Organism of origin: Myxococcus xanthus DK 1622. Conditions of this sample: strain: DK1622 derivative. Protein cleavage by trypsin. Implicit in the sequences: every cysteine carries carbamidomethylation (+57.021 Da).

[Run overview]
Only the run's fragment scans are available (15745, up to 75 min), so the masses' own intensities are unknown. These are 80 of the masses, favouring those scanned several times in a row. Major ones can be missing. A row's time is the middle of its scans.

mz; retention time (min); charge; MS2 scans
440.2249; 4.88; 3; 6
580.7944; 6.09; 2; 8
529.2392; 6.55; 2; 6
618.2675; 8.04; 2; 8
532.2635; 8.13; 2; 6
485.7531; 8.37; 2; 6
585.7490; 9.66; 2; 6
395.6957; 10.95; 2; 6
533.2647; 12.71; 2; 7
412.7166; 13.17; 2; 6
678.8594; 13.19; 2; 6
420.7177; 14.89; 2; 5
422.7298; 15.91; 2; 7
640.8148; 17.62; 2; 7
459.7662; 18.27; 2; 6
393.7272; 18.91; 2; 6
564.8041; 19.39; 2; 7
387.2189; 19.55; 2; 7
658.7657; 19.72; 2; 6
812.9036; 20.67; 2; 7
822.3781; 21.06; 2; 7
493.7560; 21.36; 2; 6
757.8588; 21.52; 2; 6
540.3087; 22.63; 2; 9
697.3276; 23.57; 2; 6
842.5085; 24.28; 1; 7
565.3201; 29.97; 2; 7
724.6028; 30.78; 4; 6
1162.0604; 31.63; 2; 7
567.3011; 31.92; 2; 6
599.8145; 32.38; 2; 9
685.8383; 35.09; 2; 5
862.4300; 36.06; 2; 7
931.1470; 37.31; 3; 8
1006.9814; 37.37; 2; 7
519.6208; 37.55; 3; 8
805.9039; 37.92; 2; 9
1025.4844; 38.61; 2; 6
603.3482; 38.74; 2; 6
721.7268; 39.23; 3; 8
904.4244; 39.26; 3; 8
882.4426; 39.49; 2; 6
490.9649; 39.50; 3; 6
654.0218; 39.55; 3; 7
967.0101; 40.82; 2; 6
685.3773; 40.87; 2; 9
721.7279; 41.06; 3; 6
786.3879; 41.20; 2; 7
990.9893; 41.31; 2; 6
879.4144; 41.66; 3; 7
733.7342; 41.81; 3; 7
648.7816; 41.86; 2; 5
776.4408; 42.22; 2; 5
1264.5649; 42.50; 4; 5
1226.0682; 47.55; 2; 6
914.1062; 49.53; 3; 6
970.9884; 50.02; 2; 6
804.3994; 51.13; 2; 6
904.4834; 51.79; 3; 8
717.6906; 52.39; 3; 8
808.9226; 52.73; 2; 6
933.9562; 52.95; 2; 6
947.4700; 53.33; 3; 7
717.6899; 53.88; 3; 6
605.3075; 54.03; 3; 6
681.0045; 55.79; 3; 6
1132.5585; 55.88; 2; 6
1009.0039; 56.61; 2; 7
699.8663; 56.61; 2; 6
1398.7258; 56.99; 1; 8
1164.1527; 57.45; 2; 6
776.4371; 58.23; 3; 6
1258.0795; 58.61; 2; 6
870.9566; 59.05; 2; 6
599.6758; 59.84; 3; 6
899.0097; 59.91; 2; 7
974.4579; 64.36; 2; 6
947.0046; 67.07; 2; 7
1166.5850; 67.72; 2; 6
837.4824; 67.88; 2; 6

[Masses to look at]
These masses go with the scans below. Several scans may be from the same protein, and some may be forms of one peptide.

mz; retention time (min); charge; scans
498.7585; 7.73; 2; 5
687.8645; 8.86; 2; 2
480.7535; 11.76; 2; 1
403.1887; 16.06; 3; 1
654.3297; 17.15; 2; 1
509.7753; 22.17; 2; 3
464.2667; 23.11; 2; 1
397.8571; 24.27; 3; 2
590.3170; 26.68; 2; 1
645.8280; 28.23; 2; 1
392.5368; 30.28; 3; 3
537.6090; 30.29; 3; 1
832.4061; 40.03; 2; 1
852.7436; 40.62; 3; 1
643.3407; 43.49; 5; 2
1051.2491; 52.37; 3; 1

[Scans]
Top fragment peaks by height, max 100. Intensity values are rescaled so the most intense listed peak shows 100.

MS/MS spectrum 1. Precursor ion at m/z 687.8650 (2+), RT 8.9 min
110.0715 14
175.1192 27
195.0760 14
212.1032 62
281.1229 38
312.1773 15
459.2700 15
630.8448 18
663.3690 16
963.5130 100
Fragment annotation: y_8 963.5130; b_2 212.1032; b_3-18 281.1229; y_1 175.1192; y_11^2 630.8448; y_5 663.3690; y_2 312.1773; b_2-17 195.0760; immonium H 110.0715
Hits:
#1 NPSIATQHTLHR | near certain
From: Molybdopterin oxidoreductase, iron-sulfur binding subunit (MXAN_6079, Q1CZF9)

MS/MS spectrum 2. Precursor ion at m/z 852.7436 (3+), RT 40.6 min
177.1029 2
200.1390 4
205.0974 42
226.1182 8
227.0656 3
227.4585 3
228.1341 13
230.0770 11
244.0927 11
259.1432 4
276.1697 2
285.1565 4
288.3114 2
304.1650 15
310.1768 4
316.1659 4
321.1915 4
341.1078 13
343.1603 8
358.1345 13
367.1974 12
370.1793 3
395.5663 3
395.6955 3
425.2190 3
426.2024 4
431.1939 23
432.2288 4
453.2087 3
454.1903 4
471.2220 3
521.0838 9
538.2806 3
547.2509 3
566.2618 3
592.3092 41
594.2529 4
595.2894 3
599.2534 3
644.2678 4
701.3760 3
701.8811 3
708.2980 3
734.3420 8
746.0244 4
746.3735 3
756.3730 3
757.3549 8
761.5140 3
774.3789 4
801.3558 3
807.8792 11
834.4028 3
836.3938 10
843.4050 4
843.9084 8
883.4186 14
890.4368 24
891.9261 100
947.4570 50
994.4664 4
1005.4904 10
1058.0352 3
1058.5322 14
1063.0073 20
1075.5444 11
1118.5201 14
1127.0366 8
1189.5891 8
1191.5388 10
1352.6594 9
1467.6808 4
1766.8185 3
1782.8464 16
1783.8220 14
Fragment annotation: y_16^2 891.9261; y_9 947.4570; b_2 205.0974; y_5 592.3092; y_8 890.4368; int(PAFD) 431.1939; y_19^2 1063.0073; y_16 1782.8464; b_3 304.1650; y_10-17 1058.5322; y_16-17^2 883.4186; y_20-17^2 1118.5201; int(QDN) 358.1345; int(VQ) 228.1341; y_3 367.1974; y_14^2 807.8792; int(QD) 244.0927; int(DN) 230.0770; y_10 1075.5444; y_18^2 1005.4904; y_12 1352.6594; int(PQ) 226.1182; y_11 1189.5891; int(VQD) 343.1603; y_15^2+i 843.9084; b_7-17 757.3549; y_20^2 1127.0366; y_13^2 734.3420; y_13 1467.6808; b_6-17 644.2678; int(PAF) 316.1659; y_15^2 843.4050; int(GVQ) 285.1565; int(VQ-28) 200.1390; int(PAFDY) 594.2529; b_4 432.2288; y_2 310.1768; b_7 774.3789; b_7-18 756.3730; b_5 547.2509; int(PAFDYN) 708.2980; int(QDNL) 471.2220; y_10^2 538.2806; y_15-18^2 834.4028; a_3 276.1697; a_2 177.1029
Hits:
#1 FGVQDNLPAFDYNKGPSNPQGYK | near certain
From: Molybdopterin oxidoreductase, iron-sulfur binding subunit (MXAN_6079, Q1CZF9)

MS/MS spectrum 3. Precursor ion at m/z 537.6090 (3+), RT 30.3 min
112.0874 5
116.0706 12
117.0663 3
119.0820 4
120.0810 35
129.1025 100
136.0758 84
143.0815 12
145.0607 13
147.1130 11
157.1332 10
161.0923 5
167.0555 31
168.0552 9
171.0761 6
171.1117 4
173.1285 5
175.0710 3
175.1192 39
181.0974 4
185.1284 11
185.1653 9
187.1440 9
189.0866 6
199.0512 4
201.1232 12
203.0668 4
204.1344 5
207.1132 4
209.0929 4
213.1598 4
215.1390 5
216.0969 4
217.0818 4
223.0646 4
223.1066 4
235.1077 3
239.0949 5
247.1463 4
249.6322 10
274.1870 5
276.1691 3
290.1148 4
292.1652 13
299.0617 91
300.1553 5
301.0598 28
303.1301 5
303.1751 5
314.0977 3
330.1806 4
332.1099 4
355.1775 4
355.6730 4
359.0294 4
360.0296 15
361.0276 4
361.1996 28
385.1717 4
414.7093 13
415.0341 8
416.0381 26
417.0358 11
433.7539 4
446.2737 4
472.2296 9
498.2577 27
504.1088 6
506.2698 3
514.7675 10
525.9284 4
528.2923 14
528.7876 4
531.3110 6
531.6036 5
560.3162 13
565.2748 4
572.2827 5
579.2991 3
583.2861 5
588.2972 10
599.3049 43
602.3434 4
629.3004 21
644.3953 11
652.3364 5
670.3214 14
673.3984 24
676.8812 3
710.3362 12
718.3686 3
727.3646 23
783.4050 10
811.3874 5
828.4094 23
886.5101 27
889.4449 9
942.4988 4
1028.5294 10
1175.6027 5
Fragment annotation: immonium Y 136.0758; y_4 599.3049; y_1 175.1192; immonium F 120.0810; y_2 361.1996; y_3 498.2577; y_5 727.3646; y_6 828.4094; b_6 670.3214; b_2 145.0607; y_6^2 414.7093; y_5-17 710.3362; y_8^2 514.7675; b_7 783.4050; y_8 1028.5294; y_3^2 249.6322; y_9^2 588.2972; y_4^2 300.1553; p-18^3 531.6036; y_6-17 811.3874; b_5 583.2861; y_9 1175.6027; immonium R-17 112.0874; y_5-17^2 355.6730; b_5-18 565.2748; y_5-18^2 355.1775; b_3-18 290.1148; a_2 117.0663; y_9-18^2 579.2991
Hits:
#1 GSYKFSLTQTHWR | near certain
From: Molybdopterin oxidoreductase, iron-sulfur binding subunit (MXAN_6079, Q1CZF9)

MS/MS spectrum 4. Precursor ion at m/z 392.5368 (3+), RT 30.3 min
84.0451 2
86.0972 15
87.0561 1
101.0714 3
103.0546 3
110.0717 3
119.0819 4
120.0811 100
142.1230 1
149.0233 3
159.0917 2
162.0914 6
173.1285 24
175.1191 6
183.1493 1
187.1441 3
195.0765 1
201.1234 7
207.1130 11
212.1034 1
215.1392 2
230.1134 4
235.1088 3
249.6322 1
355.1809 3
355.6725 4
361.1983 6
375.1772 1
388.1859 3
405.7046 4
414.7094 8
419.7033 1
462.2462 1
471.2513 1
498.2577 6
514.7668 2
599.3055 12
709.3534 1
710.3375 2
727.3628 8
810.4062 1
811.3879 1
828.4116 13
Compared with scan 3, this peptide measures about 435.22 Da lighter. Shared peaks include scan 3's y_2, y_3, y_3^2, y_4, y_5, y_6, y_6^2 and y_8^2. Moved by the same mass: scan 3's b_6 to 235.1088 (b_2 here).
Fragment annotation: immonium F 120.0811; int(SL-28) 173.1285; immonium L/I 86.0972; y_6 828.4116; y_4 599.3055; a_2 207.1130; y_6^2 414.7094; y_5 727.3628; int(SL) 201.1234; y_2 361.1983; y_1 175.1191; y_3 498.2577; y_5-17^2 355.6725; int(TQ) 230.1134; y_6-18^2 405.7046; y_5-18^2 355.1809; immonium Q 101.0714; int(LT-28) 187.1441; b_2 235.1088; immonium H 110.0717; y_5-17 710.3375; y_8^2 514.7668; immonium Q-17 84.0451; immonium W 159.0917; int(LT) 215.1392; y_6-17 811.3879; y_7^2 471.2513; y_3^2 249.6322; int(TQ-18) 212.1034; y_5-18 709.3534; y_7-18^2 462.2462; y_6-18 810.4062
Hits:
#1 FSLTQTHWR | near certain
From: Molybdopterin oxidoreductase, iron-sulfur binding subunit (MXAN_6079, Q1CZF9)

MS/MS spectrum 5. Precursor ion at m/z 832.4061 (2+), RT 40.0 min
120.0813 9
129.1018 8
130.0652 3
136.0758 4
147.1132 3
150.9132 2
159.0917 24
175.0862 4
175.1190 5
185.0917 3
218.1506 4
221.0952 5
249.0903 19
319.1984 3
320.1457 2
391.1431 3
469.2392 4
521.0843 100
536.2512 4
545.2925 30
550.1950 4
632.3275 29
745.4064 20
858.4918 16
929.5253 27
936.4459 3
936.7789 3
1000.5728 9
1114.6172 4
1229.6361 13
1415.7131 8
Fragment annotation: y_5 545.2925; y_6 632.3275; y_9 929.5253; immonium W 159.0917; y_7 745.4064; b_2 249.0903; y_8 858.4918; y_12 1229.6361; y_10 1000.5728; y_13 1415.7131; y_1-18 129.1018; a_2 221.0952; y_11 1114.6172; b_4 550.1950; y_2 218.1506; y_1 147.1132; y_3 319.1984; b_2-64 185.0917
Hits:
#1 M[+15.9949]TWDNAALLSPETAK | near certain
From: Molybdopterin oxidoreductase, iron-sulfur binding subunit (MXAN_6079, Q1CZF9)

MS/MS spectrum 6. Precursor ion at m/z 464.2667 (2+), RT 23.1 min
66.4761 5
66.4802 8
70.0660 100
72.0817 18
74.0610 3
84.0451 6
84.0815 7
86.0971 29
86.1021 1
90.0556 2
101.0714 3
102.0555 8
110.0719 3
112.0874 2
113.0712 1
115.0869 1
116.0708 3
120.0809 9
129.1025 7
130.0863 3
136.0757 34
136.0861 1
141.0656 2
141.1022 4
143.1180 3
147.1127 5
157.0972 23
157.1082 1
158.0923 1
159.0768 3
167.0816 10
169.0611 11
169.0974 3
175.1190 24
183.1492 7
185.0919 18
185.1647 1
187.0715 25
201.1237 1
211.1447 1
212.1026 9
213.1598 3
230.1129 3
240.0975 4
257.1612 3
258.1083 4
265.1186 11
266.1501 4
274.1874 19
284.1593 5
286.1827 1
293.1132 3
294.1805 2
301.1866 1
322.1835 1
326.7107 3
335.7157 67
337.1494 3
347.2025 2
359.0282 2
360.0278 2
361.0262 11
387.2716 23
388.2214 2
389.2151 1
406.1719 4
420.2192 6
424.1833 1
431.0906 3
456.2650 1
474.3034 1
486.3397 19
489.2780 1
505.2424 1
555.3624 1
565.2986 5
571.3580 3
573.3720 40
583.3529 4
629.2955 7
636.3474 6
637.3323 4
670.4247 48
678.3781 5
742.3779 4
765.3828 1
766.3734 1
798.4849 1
Fragment annotation: immonium P 70.0660; y_6^2 335.7157; y_6 670.4247; y_5 573.3720; immonium L/I 86.0971; b_2 187.0715; y_1 175.1190; y_3 387.2716; int(PS-28) 157.0972; y_2 274.1874; y_4 486.3397; int(PS) 185.0919; immonium V 72.0817; b_2-18 169.0611; int(PS-18) 167.0816; a_1 102.0555; immonium E-18 84.0451; int(PSV) 284.1593; b_3-18 240.0975; int(AP-28) 141.1022; b_3 258.1083; int(PSV-18) 266.1501; a_3 230.1129; y_2-17 257.1612; int(AP) 169.0974; a_2 159.0768; int(VL) 213.1598; b_4-18 337.1494; y_6-18^2 326.7107; immonium R-17 112.0874; y_8 798.4849; b_5-18 424.1833; y_1-17 158.0923; y_1-18 157.1082; y_5-18 555.3624; int(VL-28) 185.1647
Hits:
#1 EGAPSVLVR | near certain
From: Cytochrome c-type biogenesis protein CcmE (ccmE, Q1D7C0)

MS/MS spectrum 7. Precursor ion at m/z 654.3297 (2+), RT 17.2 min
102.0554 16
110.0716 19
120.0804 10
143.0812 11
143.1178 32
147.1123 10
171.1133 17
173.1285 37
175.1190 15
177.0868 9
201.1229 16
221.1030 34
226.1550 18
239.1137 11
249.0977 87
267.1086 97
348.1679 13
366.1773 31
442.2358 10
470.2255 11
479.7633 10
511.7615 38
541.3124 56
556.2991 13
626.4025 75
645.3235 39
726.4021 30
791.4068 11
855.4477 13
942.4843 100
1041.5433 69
Fragment annotation: y_8 942.4843; b_2 267.1086; b_2-18 249.0977; y_9 1041.5433; p-18^2 645.3235; int(AV-28) 143.1178; b_3 366.1773; y_6 726.4021; immonium H 110.0716; int(AV) 171.1133; a_1 102.0554; y_1 175.1190; b_3-18 348.1679; y_4 556.2991; y_7 855.4477; a_2 239.1137
Hits:
#1 EHVSEAVHMLR | near certain
From: Encapsulin nanocompartment cargo protein EncB (encB, Q1D6H3)

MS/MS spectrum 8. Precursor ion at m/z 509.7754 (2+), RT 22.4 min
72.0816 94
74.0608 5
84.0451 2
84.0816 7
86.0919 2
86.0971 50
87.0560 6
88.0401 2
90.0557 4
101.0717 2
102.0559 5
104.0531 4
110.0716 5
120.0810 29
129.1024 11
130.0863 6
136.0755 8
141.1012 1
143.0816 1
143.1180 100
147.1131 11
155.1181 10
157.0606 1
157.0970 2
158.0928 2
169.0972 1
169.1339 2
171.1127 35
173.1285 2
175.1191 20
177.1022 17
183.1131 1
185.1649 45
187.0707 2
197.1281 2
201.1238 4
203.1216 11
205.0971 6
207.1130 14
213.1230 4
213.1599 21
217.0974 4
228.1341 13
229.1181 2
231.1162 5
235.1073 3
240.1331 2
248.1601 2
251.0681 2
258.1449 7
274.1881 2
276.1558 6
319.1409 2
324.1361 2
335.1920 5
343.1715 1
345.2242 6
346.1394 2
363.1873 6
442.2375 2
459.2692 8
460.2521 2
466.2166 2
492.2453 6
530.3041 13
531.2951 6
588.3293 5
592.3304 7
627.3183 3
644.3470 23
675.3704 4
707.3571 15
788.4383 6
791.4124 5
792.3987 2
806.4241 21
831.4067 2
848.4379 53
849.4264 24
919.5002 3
Fragment annotation: a_2 143.1180; immonium V 72.0816; y_8 848.4379; b_2 171.1127; immonium F 120.0810; y_6 644.3470; y_1 175.1191; int(GF-28) 177.1022; b_3 228.1341; y_5 530.3041; int(VG-28) 129.1024; y_4 459.2692; y_3 345.2242; int(GF) 205.0971; immonium N 87.0560; y_7 791.4124; y_6-17 627.3183; y_1-17 158.0928; y_2 274.1881; y_4-17 442.2375; y_8-17 831.4067; int(GFN) 319.1409; int(VG) 157.0970
Hits:
#1 AVGFNANAVR | near certain
From: Molybdopterin oxidoreductase, iron-sulfur binding subunit (MXAN_6079, Q1CZF9)

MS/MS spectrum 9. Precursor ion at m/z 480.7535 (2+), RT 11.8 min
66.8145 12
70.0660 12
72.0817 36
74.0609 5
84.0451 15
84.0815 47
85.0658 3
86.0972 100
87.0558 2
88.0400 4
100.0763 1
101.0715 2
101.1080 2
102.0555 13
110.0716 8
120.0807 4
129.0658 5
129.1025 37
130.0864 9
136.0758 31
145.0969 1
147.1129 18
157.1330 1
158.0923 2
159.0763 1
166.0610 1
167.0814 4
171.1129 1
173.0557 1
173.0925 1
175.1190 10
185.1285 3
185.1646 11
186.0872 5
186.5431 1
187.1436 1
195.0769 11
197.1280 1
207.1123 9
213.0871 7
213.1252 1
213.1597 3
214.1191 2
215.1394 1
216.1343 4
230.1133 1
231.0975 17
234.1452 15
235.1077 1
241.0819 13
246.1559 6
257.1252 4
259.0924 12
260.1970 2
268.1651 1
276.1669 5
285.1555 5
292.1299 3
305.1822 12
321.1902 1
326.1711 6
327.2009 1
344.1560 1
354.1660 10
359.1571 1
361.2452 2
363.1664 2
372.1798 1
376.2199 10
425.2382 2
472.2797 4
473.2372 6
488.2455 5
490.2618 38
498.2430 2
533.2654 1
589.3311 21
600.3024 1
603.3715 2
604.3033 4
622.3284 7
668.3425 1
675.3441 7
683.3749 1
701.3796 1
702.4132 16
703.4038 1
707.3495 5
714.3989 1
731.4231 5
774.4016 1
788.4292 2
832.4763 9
Fragment annotation: immonium L/I 86.0972; immonium K-17 84.0815; y_5 490.2618; y_1-18 129.1025; immonium V 72.0817; y_6 589.3311; y_1 147.1129; a_2 231.0975; y_7 702.4132; immonium E-18 84.0451; y_2 234.1452; a_1 102.0555; b_2-18 241.0819; b_2 259.0924; y_3 305.1822; int(LV-28) 185.1646; y_4 376.2199; b_3-18 354.1660; y_1-17 130.0864; y_5-17 473.2372; int(NA) 186.0872; int(VNA) 285.1555; int(NAA) 257.1252; y_2-18 216.1343; int(LV) 213.1597; immonium K 101.1080; int(NA-28) 158.0923; int(VN) 214.1191; immonium N 87.0558; int(AS) 159.0763; int(LVN) 327.2009; int(AAS) 230.1133; int(NAAS) 344.1560; b_3 372.1798
Hits:
#1 EELVNAASK | near certain
From: Molybdopterin oxidoreductase, iron-sulfur binding subunit (MXAN_6079, Q1CZF9)

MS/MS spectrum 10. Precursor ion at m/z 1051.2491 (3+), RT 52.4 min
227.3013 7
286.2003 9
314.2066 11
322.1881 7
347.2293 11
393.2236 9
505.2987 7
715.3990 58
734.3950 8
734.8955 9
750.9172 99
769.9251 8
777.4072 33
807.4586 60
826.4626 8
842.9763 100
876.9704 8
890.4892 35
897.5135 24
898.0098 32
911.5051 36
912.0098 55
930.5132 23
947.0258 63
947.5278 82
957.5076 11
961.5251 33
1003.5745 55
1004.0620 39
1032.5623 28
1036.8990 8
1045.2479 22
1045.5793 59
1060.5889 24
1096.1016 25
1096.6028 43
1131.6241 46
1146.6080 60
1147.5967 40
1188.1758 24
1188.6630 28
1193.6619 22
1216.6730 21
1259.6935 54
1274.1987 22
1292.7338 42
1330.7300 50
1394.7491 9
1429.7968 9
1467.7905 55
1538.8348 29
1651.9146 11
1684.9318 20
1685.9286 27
Fragment annotation: b_17^2 842.9763; b_15^2 750.9172; b_19^2+i 947.5278; b_19^2 947.0258; b_16^2 807.4586; y_12 1146.6080; p-17^3 1045.5793; b_14^2 715.3990; b_20^2 1003.5745; b_18^2+i 912.0098; y_15 1467.7905; y_13 1259.6935; y_14 1330.7300; b_23^2 1131.6241; b_22^2+i 1096.6028; b_13 1292.7338; b_18^2 911.5051; y_9 890.4892; y_8 777.4072; y_10 961.5251; y_16 1538.8348; y_11 1032.5623; b_17+i 1685.9286; b_22^2 1096.1016; b_24^2 1188.1758; b_21^2 1060.5889; y_19^2 930.5132; b_12 1193.6619; p-18^3 1045.2479; b_25^2 1216.6730; b_17 1684.9318; b_3 314.2066; y_3 347.2293; y_17 1651.9146; int(HALA) 393.2236; b_14 1429.7968; b_29-17^2 1394.7491; y_15^2+i 734.8955; b_8 826.4626; y_16^2 769.9251; y_15^2 734.3950; y_5 505.2987; int(HAL) 322.1881
Hits:
#1 TLVVAGERQPAAVHALAHAINAALGNTGTTVK | near certain
From: Molybdopterin oxidoreductase, iron-sulfur binding subunit (MXAN_6079, Q1CZF9)

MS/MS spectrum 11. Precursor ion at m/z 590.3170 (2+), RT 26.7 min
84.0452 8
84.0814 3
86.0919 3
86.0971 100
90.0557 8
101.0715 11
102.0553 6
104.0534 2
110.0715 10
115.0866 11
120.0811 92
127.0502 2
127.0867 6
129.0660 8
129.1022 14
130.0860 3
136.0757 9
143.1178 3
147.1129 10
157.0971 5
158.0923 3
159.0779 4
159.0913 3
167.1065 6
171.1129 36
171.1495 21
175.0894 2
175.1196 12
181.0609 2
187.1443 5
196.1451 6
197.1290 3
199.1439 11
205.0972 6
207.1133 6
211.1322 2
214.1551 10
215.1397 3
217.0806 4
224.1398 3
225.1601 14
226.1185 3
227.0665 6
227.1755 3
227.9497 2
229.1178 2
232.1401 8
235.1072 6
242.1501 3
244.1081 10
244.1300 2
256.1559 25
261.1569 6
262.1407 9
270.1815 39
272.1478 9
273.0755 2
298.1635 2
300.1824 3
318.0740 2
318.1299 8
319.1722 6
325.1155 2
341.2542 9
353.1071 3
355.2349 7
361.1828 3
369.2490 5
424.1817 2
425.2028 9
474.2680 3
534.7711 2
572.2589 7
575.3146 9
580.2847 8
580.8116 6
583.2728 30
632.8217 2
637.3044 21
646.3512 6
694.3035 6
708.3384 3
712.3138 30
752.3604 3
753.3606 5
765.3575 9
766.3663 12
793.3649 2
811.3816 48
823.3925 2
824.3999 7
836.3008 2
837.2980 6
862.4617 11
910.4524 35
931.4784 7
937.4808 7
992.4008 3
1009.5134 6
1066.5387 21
Fragment annotation: immonium L/I 86.0971; y_7 811.3816; b_3 270.1815; b_2 171.1129; y_8 910.4524; y_5 583.2728; y_6 712.3138; y_10 1066.5387; int(VV-28) 171.1495; y_1-18 129.1022; int(VV) 199.1439; y_1 147.1129; a_4 341.2542; y_2 262.1407; y_3 425.2028; immonium Y 136.0757; immonium E-18 84.0452; y_9 1009.5134; y_6-18 694.3035; immonium E 102.0553; b_4 369.2490; int(GV) 157.0971; int(GT) 159.0779; y_1-17 130.0860; immonium K-17 84.0814; a_2 143.1178; y_2-18 244.1300; y_7-18 793.3649; int(VE) 229.1178
Hits:
#1 IGVVVEGTYDK | near certain
From: Cytochrome c-type biogenesis protein CcmE (ccmE, Q1D7C0)
Probable second peptide in the scan: QLLAGMTTTGGK/2 at m/z 589.32, with b_2 242.1501; y_3 261.1569; b_3 355.2349; y_8 752.3604; y_9 823.3925

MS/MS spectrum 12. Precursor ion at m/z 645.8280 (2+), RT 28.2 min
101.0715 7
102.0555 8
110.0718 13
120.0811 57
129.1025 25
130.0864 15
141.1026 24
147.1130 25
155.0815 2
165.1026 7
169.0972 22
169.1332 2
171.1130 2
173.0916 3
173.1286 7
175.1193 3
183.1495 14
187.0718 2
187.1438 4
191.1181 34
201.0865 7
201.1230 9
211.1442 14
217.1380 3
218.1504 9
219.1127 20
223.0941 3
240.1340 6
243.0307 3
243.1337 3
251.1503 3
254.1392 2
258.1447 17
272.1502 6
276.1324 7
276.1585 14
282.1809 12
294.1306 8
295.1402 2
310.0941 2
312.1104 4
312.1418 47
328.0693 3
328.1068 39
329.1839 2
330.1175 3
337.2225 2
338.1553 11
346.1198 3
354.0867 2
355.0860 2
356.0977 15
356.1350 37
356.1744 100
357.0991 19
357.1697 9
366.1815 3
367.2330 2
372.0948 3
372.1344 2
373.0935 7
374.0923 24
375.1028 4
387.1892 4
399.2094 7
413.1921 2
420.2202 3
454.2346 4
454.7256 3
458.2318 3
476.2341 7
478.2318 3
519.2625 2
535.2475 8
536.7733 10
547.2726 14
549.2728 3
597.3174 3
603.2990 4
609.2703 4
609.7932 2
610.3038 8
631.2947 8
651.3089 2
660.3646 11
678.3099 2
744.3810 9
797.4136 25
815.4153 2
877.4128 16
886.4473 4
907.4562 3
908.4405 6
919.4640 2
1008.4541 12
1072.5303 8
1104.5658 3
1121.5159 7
Fragment annotation: immonium F 120.0811; a_2 191.1181; y_7 797.4136; y_1-18 129.1025; y_1 147.1130; b_2 219.1127; y_2-18 258.1447; y_1-17 130.0864; y_2 276.1585; y_5 547.2726; immonium H 110.0718; y_6 660.3646; y_9^2 536.7733; b_6 744.3810; y_9 1072.5303; y_10^2 610.3038; immonium E 102.0555; b_5 631.2947; immonium Q 101.0715; y_4 476.2341; y_7^2 399.2094; y_8-17 908.4405; y_8-18^2 454.2346; y_3-18 387.1892; a_5 603.2990; b_8 886.4473; b_3 366.1815; y_4-18 458.2318; y_8-17^2 454.7256; y_8-18 907.4562; b_7 815.4153; int(FQH) 413.1921
Hits:
#1 AFFQHLAAEEK | near certain
From: Encapsulin nanocompartment cargo protein EncB (encB, Q1D6H3)

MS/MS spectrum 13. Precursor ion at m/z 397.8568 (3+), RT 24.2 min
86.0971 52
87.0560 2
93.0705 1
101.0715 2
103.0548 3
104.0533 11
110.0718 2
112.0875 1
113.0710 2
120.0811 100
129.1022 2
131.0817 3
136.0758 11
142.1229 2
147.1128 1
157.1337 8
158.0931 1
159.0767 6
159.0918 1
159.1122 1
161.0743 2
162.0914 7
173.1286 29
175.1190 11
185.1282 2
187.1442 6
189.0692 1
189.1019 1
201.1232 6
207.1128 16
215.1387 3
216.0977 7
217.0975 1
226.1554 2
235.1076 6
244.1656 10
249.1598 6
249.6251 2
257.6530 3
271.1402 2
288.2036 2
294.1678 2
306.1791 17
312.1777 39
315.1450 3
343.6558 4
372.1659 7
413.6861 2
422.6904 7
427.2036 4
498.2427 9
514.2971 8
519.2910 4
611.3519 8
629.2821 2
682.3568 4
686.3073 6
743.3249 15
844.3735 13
Fragment annotation: immonium F 120.0811; immonium L/I 86.0971; y_2 312.1777; int(SI-28) 173.1286; a_2 207.1128; y_7 743.3249; y_8 844.3735; y_1 175.1190; immonium M 104.0533; y_4 498.2427; y_8^2 422.6904; y_7^2 372.1659; int(TGG) 216.0977; int(SI) 201.1232; y_6 686.3073; b_2 235.1076; int(IT-28) 187.1442; int(TG) 159.0767; y_6^2 343.6558; y_3 427.2036; int(TG-28) 131.0817; y_5^2 315.1450; int(IT) 215.1387; y_5 629.2821; immonium H 110.0718; y_2-18 294.1678; y_4^2 249.6251; y_8-18^2 413.6861; int(GM-28) 161.0743; b_2-18 217.0975; immonium R-17 112.0875; int(GM) 189.0692; y_1-17 158.0931
Hits:
#1 FSITGGMADHR | near certain
From: Molybdopterin oxidoreductase, iron-sulfur binding subunit (MXAN_6079, Q1CZF9)

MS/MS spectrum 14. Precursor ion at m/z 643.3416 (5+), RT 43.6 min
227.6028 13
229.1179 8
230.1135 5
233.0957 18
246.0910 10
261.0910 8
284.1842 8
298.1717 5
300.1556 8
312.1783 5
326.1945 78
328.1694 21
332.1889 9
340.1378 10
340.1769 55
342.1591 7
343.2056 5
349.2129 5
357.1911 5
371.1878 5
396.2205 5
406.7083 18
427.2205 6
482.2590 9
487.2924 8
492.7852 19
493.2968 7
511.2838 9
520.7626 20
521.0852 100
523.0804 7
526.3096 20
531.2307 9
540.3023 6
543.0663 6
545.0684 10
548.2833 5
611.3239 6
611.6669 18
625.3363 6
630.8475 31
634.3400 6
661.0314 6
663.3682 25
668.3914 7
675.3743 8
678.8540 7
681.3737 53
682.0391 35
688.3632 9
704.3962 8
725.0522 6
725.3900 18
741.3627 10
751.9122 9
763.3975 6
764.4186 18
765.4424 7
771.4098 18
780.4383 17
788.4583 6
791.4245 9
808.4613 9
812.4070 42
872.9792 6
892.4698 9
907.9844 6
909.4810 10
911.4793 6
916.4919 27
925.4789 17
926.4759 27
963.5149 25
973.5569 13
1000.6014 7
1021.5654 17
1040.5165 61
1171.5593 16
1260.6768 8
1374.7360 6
Against scan 1, the neutral mass is about 1837.96 Da heavier. Shared peaks include scan 1's y_2, y_5, y_8 and y_11^2.
Fragment annotation: b_9 1040.5165; y_18^3 681.3737; b_7 812.4070; y_11^2 630.8475; y_16^2 916.4919; y_8 963.5149; y_5 663.3682; y_4 526.3096; b_9^2 520.7626; a_2 233.0957; b_7^2 406.7083; y_18^2 1021.5654; b_8 925.4789; b_10 1171.5593; b_6 741.3627; y_14^2 808.4613; y_8^2 482.2590; y_5^2 332.1889; y_6 791.4245; b_4 531.2307; y_13^2 751.9122; y_7 892.4698; y_11 1260.6768; int(LD) 229.1179; b_2 261.0910; int(ALD) 300.1556; y_12-18^2 678.8540; int(PLSE) 427.2205; y_19^3 725.0522; y_16-17^2 907.9844; y_15^2 872.9792; y_12 1374.7360; y_20^3 763.3975; int(PLSEL) 540.3023; b_16-17^2 911.4793; y_16^3 611.3239; int(TQ) 230.1135; y_2 312.1783; y_6^2 396.2205; b_6^2 371.1878
Hits:
#1 MENRPLALDMPLSELKNPSIATQHTLHR | near certain
From: Molybdopterin oxidoreductase, iron-sulfur binding subunit (MXAN_6079, Q1CZF9)

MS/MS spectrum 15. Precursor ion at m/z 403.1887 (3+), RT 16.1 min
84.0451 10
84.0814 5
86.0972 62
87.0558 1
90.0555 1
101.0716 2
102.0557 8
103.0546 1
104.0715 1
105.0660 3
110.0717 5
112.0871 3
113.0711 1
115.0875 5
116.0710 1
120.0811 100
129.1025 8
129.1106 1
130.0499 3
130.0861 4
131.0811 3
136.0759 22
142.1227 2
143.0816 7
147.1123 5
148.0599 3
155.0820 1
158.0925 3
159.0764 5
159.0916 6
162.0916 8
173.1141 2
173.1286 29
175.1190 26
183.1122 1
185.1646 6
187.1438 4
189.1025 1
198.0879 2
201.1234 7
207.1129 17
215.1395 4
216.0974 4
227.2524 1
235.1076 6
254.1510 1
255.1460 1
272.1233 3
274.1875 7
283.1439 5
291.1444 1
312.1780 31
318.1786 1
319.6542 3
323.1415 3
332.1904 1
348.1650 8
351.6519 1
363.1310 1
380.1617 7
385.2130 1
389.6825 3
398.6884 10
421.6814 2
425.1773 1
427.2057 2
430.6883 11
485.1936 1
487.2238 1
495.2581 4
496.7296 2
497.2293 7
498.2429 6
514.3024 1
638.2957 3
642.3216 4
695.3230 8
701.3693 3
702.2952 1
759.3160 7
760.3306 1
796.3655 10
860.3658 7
Against scan 13, this peptide measures about 16.00 Da heavier. The peaks in common include that scan's b_2, y_1, y_2, y_3 and y_4. Moved by the same mass, divided by the ion's charge: scan 13's y_5^2 to 323.1415, y_6 to 702.2952, y_6^2 to 351.6519, y_7 to 759.3160, y_7^2 to 380.1617.
Fragment annotation: immonium F 120.0811; immonium L/I 86.0972; y_2 312.1780; int(SI-28) 173.1286; y_1 175.1190; a_2 207.1129; y_8^2 430.6883; y_8-64 796.3655; y_8-64^2 398.6884; y_7-64^2 348.1650; y_7-64 695.3230; y_7^2 380.1617; int(SI) 201.1234; y_7 759.3160; y_8 860.3658; y_4 498.2429; b_2 235.1076; immonium H 110.0717; int(TG) 159.0764; int(IT-28) 187.1438; int(TGG) 216.0974; int(IT) 215.1395; int(TG-28) 131.0811; immonium R-17 112.0871; y_5^2 323.1415; y_6-64^2 319.6542; y_1-17 158.0925; y_6-64 638.2957; int(TGG-18) 198.0879; y_3 427.2057; y_8-18^2 421.6814; int(SI-18) 183.1122; int(TGGM[+15.9949]) 363.1310; y_6^2 351.6519; y_5-64^2 291.1444; y_6 702.2952; y_9^2 487.2238
Hits:
#1 FSITGGM[+15.9949]ADHR | near certain
From: Molybdopterin oxidoreductase, iron-sulfur binding subunit (MXAN_6079, Q1CZF9)

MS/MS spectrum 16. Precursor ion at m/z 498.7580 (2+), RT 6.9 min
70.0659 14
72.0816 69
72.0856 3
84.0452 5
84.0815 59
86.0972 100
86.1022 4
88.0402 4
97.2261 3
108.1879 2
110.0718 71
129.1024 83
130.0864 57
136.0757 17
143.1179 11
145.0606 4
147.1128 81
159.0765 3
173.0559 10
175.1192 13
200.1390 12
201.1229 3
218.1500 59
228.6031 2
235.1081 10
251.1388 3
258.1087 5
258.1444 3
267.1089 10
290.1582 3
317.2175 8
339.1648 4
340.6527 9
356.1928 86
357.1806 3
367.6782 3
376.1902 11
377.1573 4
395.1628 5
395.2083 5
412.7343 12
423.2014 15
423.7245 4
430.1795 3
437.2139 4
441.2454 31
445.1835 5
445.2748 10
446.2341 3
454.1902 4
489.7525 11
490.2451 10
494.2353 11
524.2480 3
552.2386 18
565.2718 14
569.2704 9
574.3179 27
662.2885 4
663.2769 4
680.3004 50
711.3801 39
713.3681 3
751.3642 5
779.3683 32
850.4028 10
Fragment annotation: immonium L/I 86.0972; y_6^2 356.1928; y_1-18 129.1024; y_1 147.1128; immonium H 110.0718; immonium V 72.0816; y_2 218.1500; immonium K-17 84.0815; y_1-17 130.0864; b_6 680.3004; y_6 711.3801; b_7 779.3683; y_8^2 441.2454; y_5 574.3179; b_5 552.2386; b_4 423.2014; y_7^2 412.7343; y_2-18 200.1390; p-18^2 489.7525; int(HEQV) 494.2353; int(HE) 267.1089; b_2 173.0559; b_8 850.4028; p-17^2 490.2451; y_4 445.2748; b_6^2 340.6527; y_3 317.2175; immonium E-18 84.0452; int(EQ) 258.1087; a_1 88.0402; a_2 145.0606; b_6-18 662.2885; int(GLHE) 437.2139; b_6-17 663.2769; a_5 524.2480; y_2-17 201.1229; a_3 258.1444
Hits:
#1 DGLHEQVAK | near certain
From: Molybdopterin oxidoreductase, iron-sulfur binding subunit (MXAN_6079, Q1CZF9)

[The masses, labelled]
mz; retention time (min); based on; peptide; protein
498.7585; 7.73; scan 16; DGLHEQVAK; Molybdopterin oxidoreductase, iron-sulfur binding subunit (Q1CZF9)
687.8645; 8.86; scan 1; NPSIATQHTLHR; Molybdopterin oxidoreductase, iron-sulfur binding subunit (Q1CZF9)
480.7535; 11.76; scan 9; EELVNAASK; Molybdopterin oxidoreductase, iron-sulfur binding subunit (Q1CZF9)
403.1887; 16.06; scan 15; FSITGGM[+15.9949]ADHR; Molybdopterin oxidoreductase, iron-sulfur binding subunit (Q1CZF9)
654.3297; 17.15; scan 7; EHVSEAVHMLR; encB
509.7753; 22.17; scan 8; AVGFNANAVR; Molybdopterin oxidoreductase, iron-sulfur binding subunit (Q1CZF9)
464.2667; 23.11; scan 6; EGAPSVLVR; ccmE
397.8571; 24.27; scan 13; FSITGGMADHR; Molybdopterin oxidoreductase, iron-sulfur binding subunit (Q1CZF9)
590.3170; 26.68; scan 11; IGVVVEGTYDK; ccmE
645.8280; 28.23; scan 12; AFFQHLAAEEK; encB
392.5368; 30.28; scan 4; FSLTQTHWR; Molybdopterin oxidoreductase, iron-sulfur binding subunit (Q1CZF9)
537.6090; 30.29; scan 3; GSYKFSLTQTHWR; Molybdopterin oxidoreductase, iron-sulfur binding subunit (Q1CZF9)
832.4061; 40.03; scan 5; M[+15.9949]TWDNAALLSPETAK; Molybdopterin oxidoreductase, iron-sulfur binding subunit (Q1CZF9)
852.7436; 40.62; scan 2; FGVQDNLPAFDYNKGPSNPQGYK; Molybdopterin oxidoreductase, iron-sulfur binding subunit (Q1CZF9)
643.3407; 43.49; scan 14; MENRPLALDMPLSELKNPSIATQHTLHR; Molybdopterin oxidoreductase, iron-sulfur binding subunit (Q1CZF9)
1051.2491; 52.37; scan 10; TLVVAGERQPAAVHALAHAINAALGNTGTTVK; Molybdopterin oxidoreductase, iron-sulfur binding subunit (Q1CZF9)

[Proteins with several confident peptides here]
- Scans 1, 2, 3, 4, 5, 8, 9, 10, 13, 14, 15 and 16: 11 peptides of Molybdopterin oxidoreductase, iron-sulfur binding subunit (MXAN_6079, Q1CZF9). These scans cover residues 207-215, 331-341, 400-431, 657-671, 714-732, 750-790 and 797-819 of its 1064 residues.
- Scans 6 and 11: 2 peptides of Cytochrome c-type biogenesis protein CcmE (ccmE, Q1D7C0). These scans cover residues 85-93 and 106-116 of its 158 residues.
- Scans 7 and 12: 2 peptides of Encapsulin nanocompartment cargo protein EncB (encB, Q1D6H3). These scans cover residues 43-64 of its 158 residues.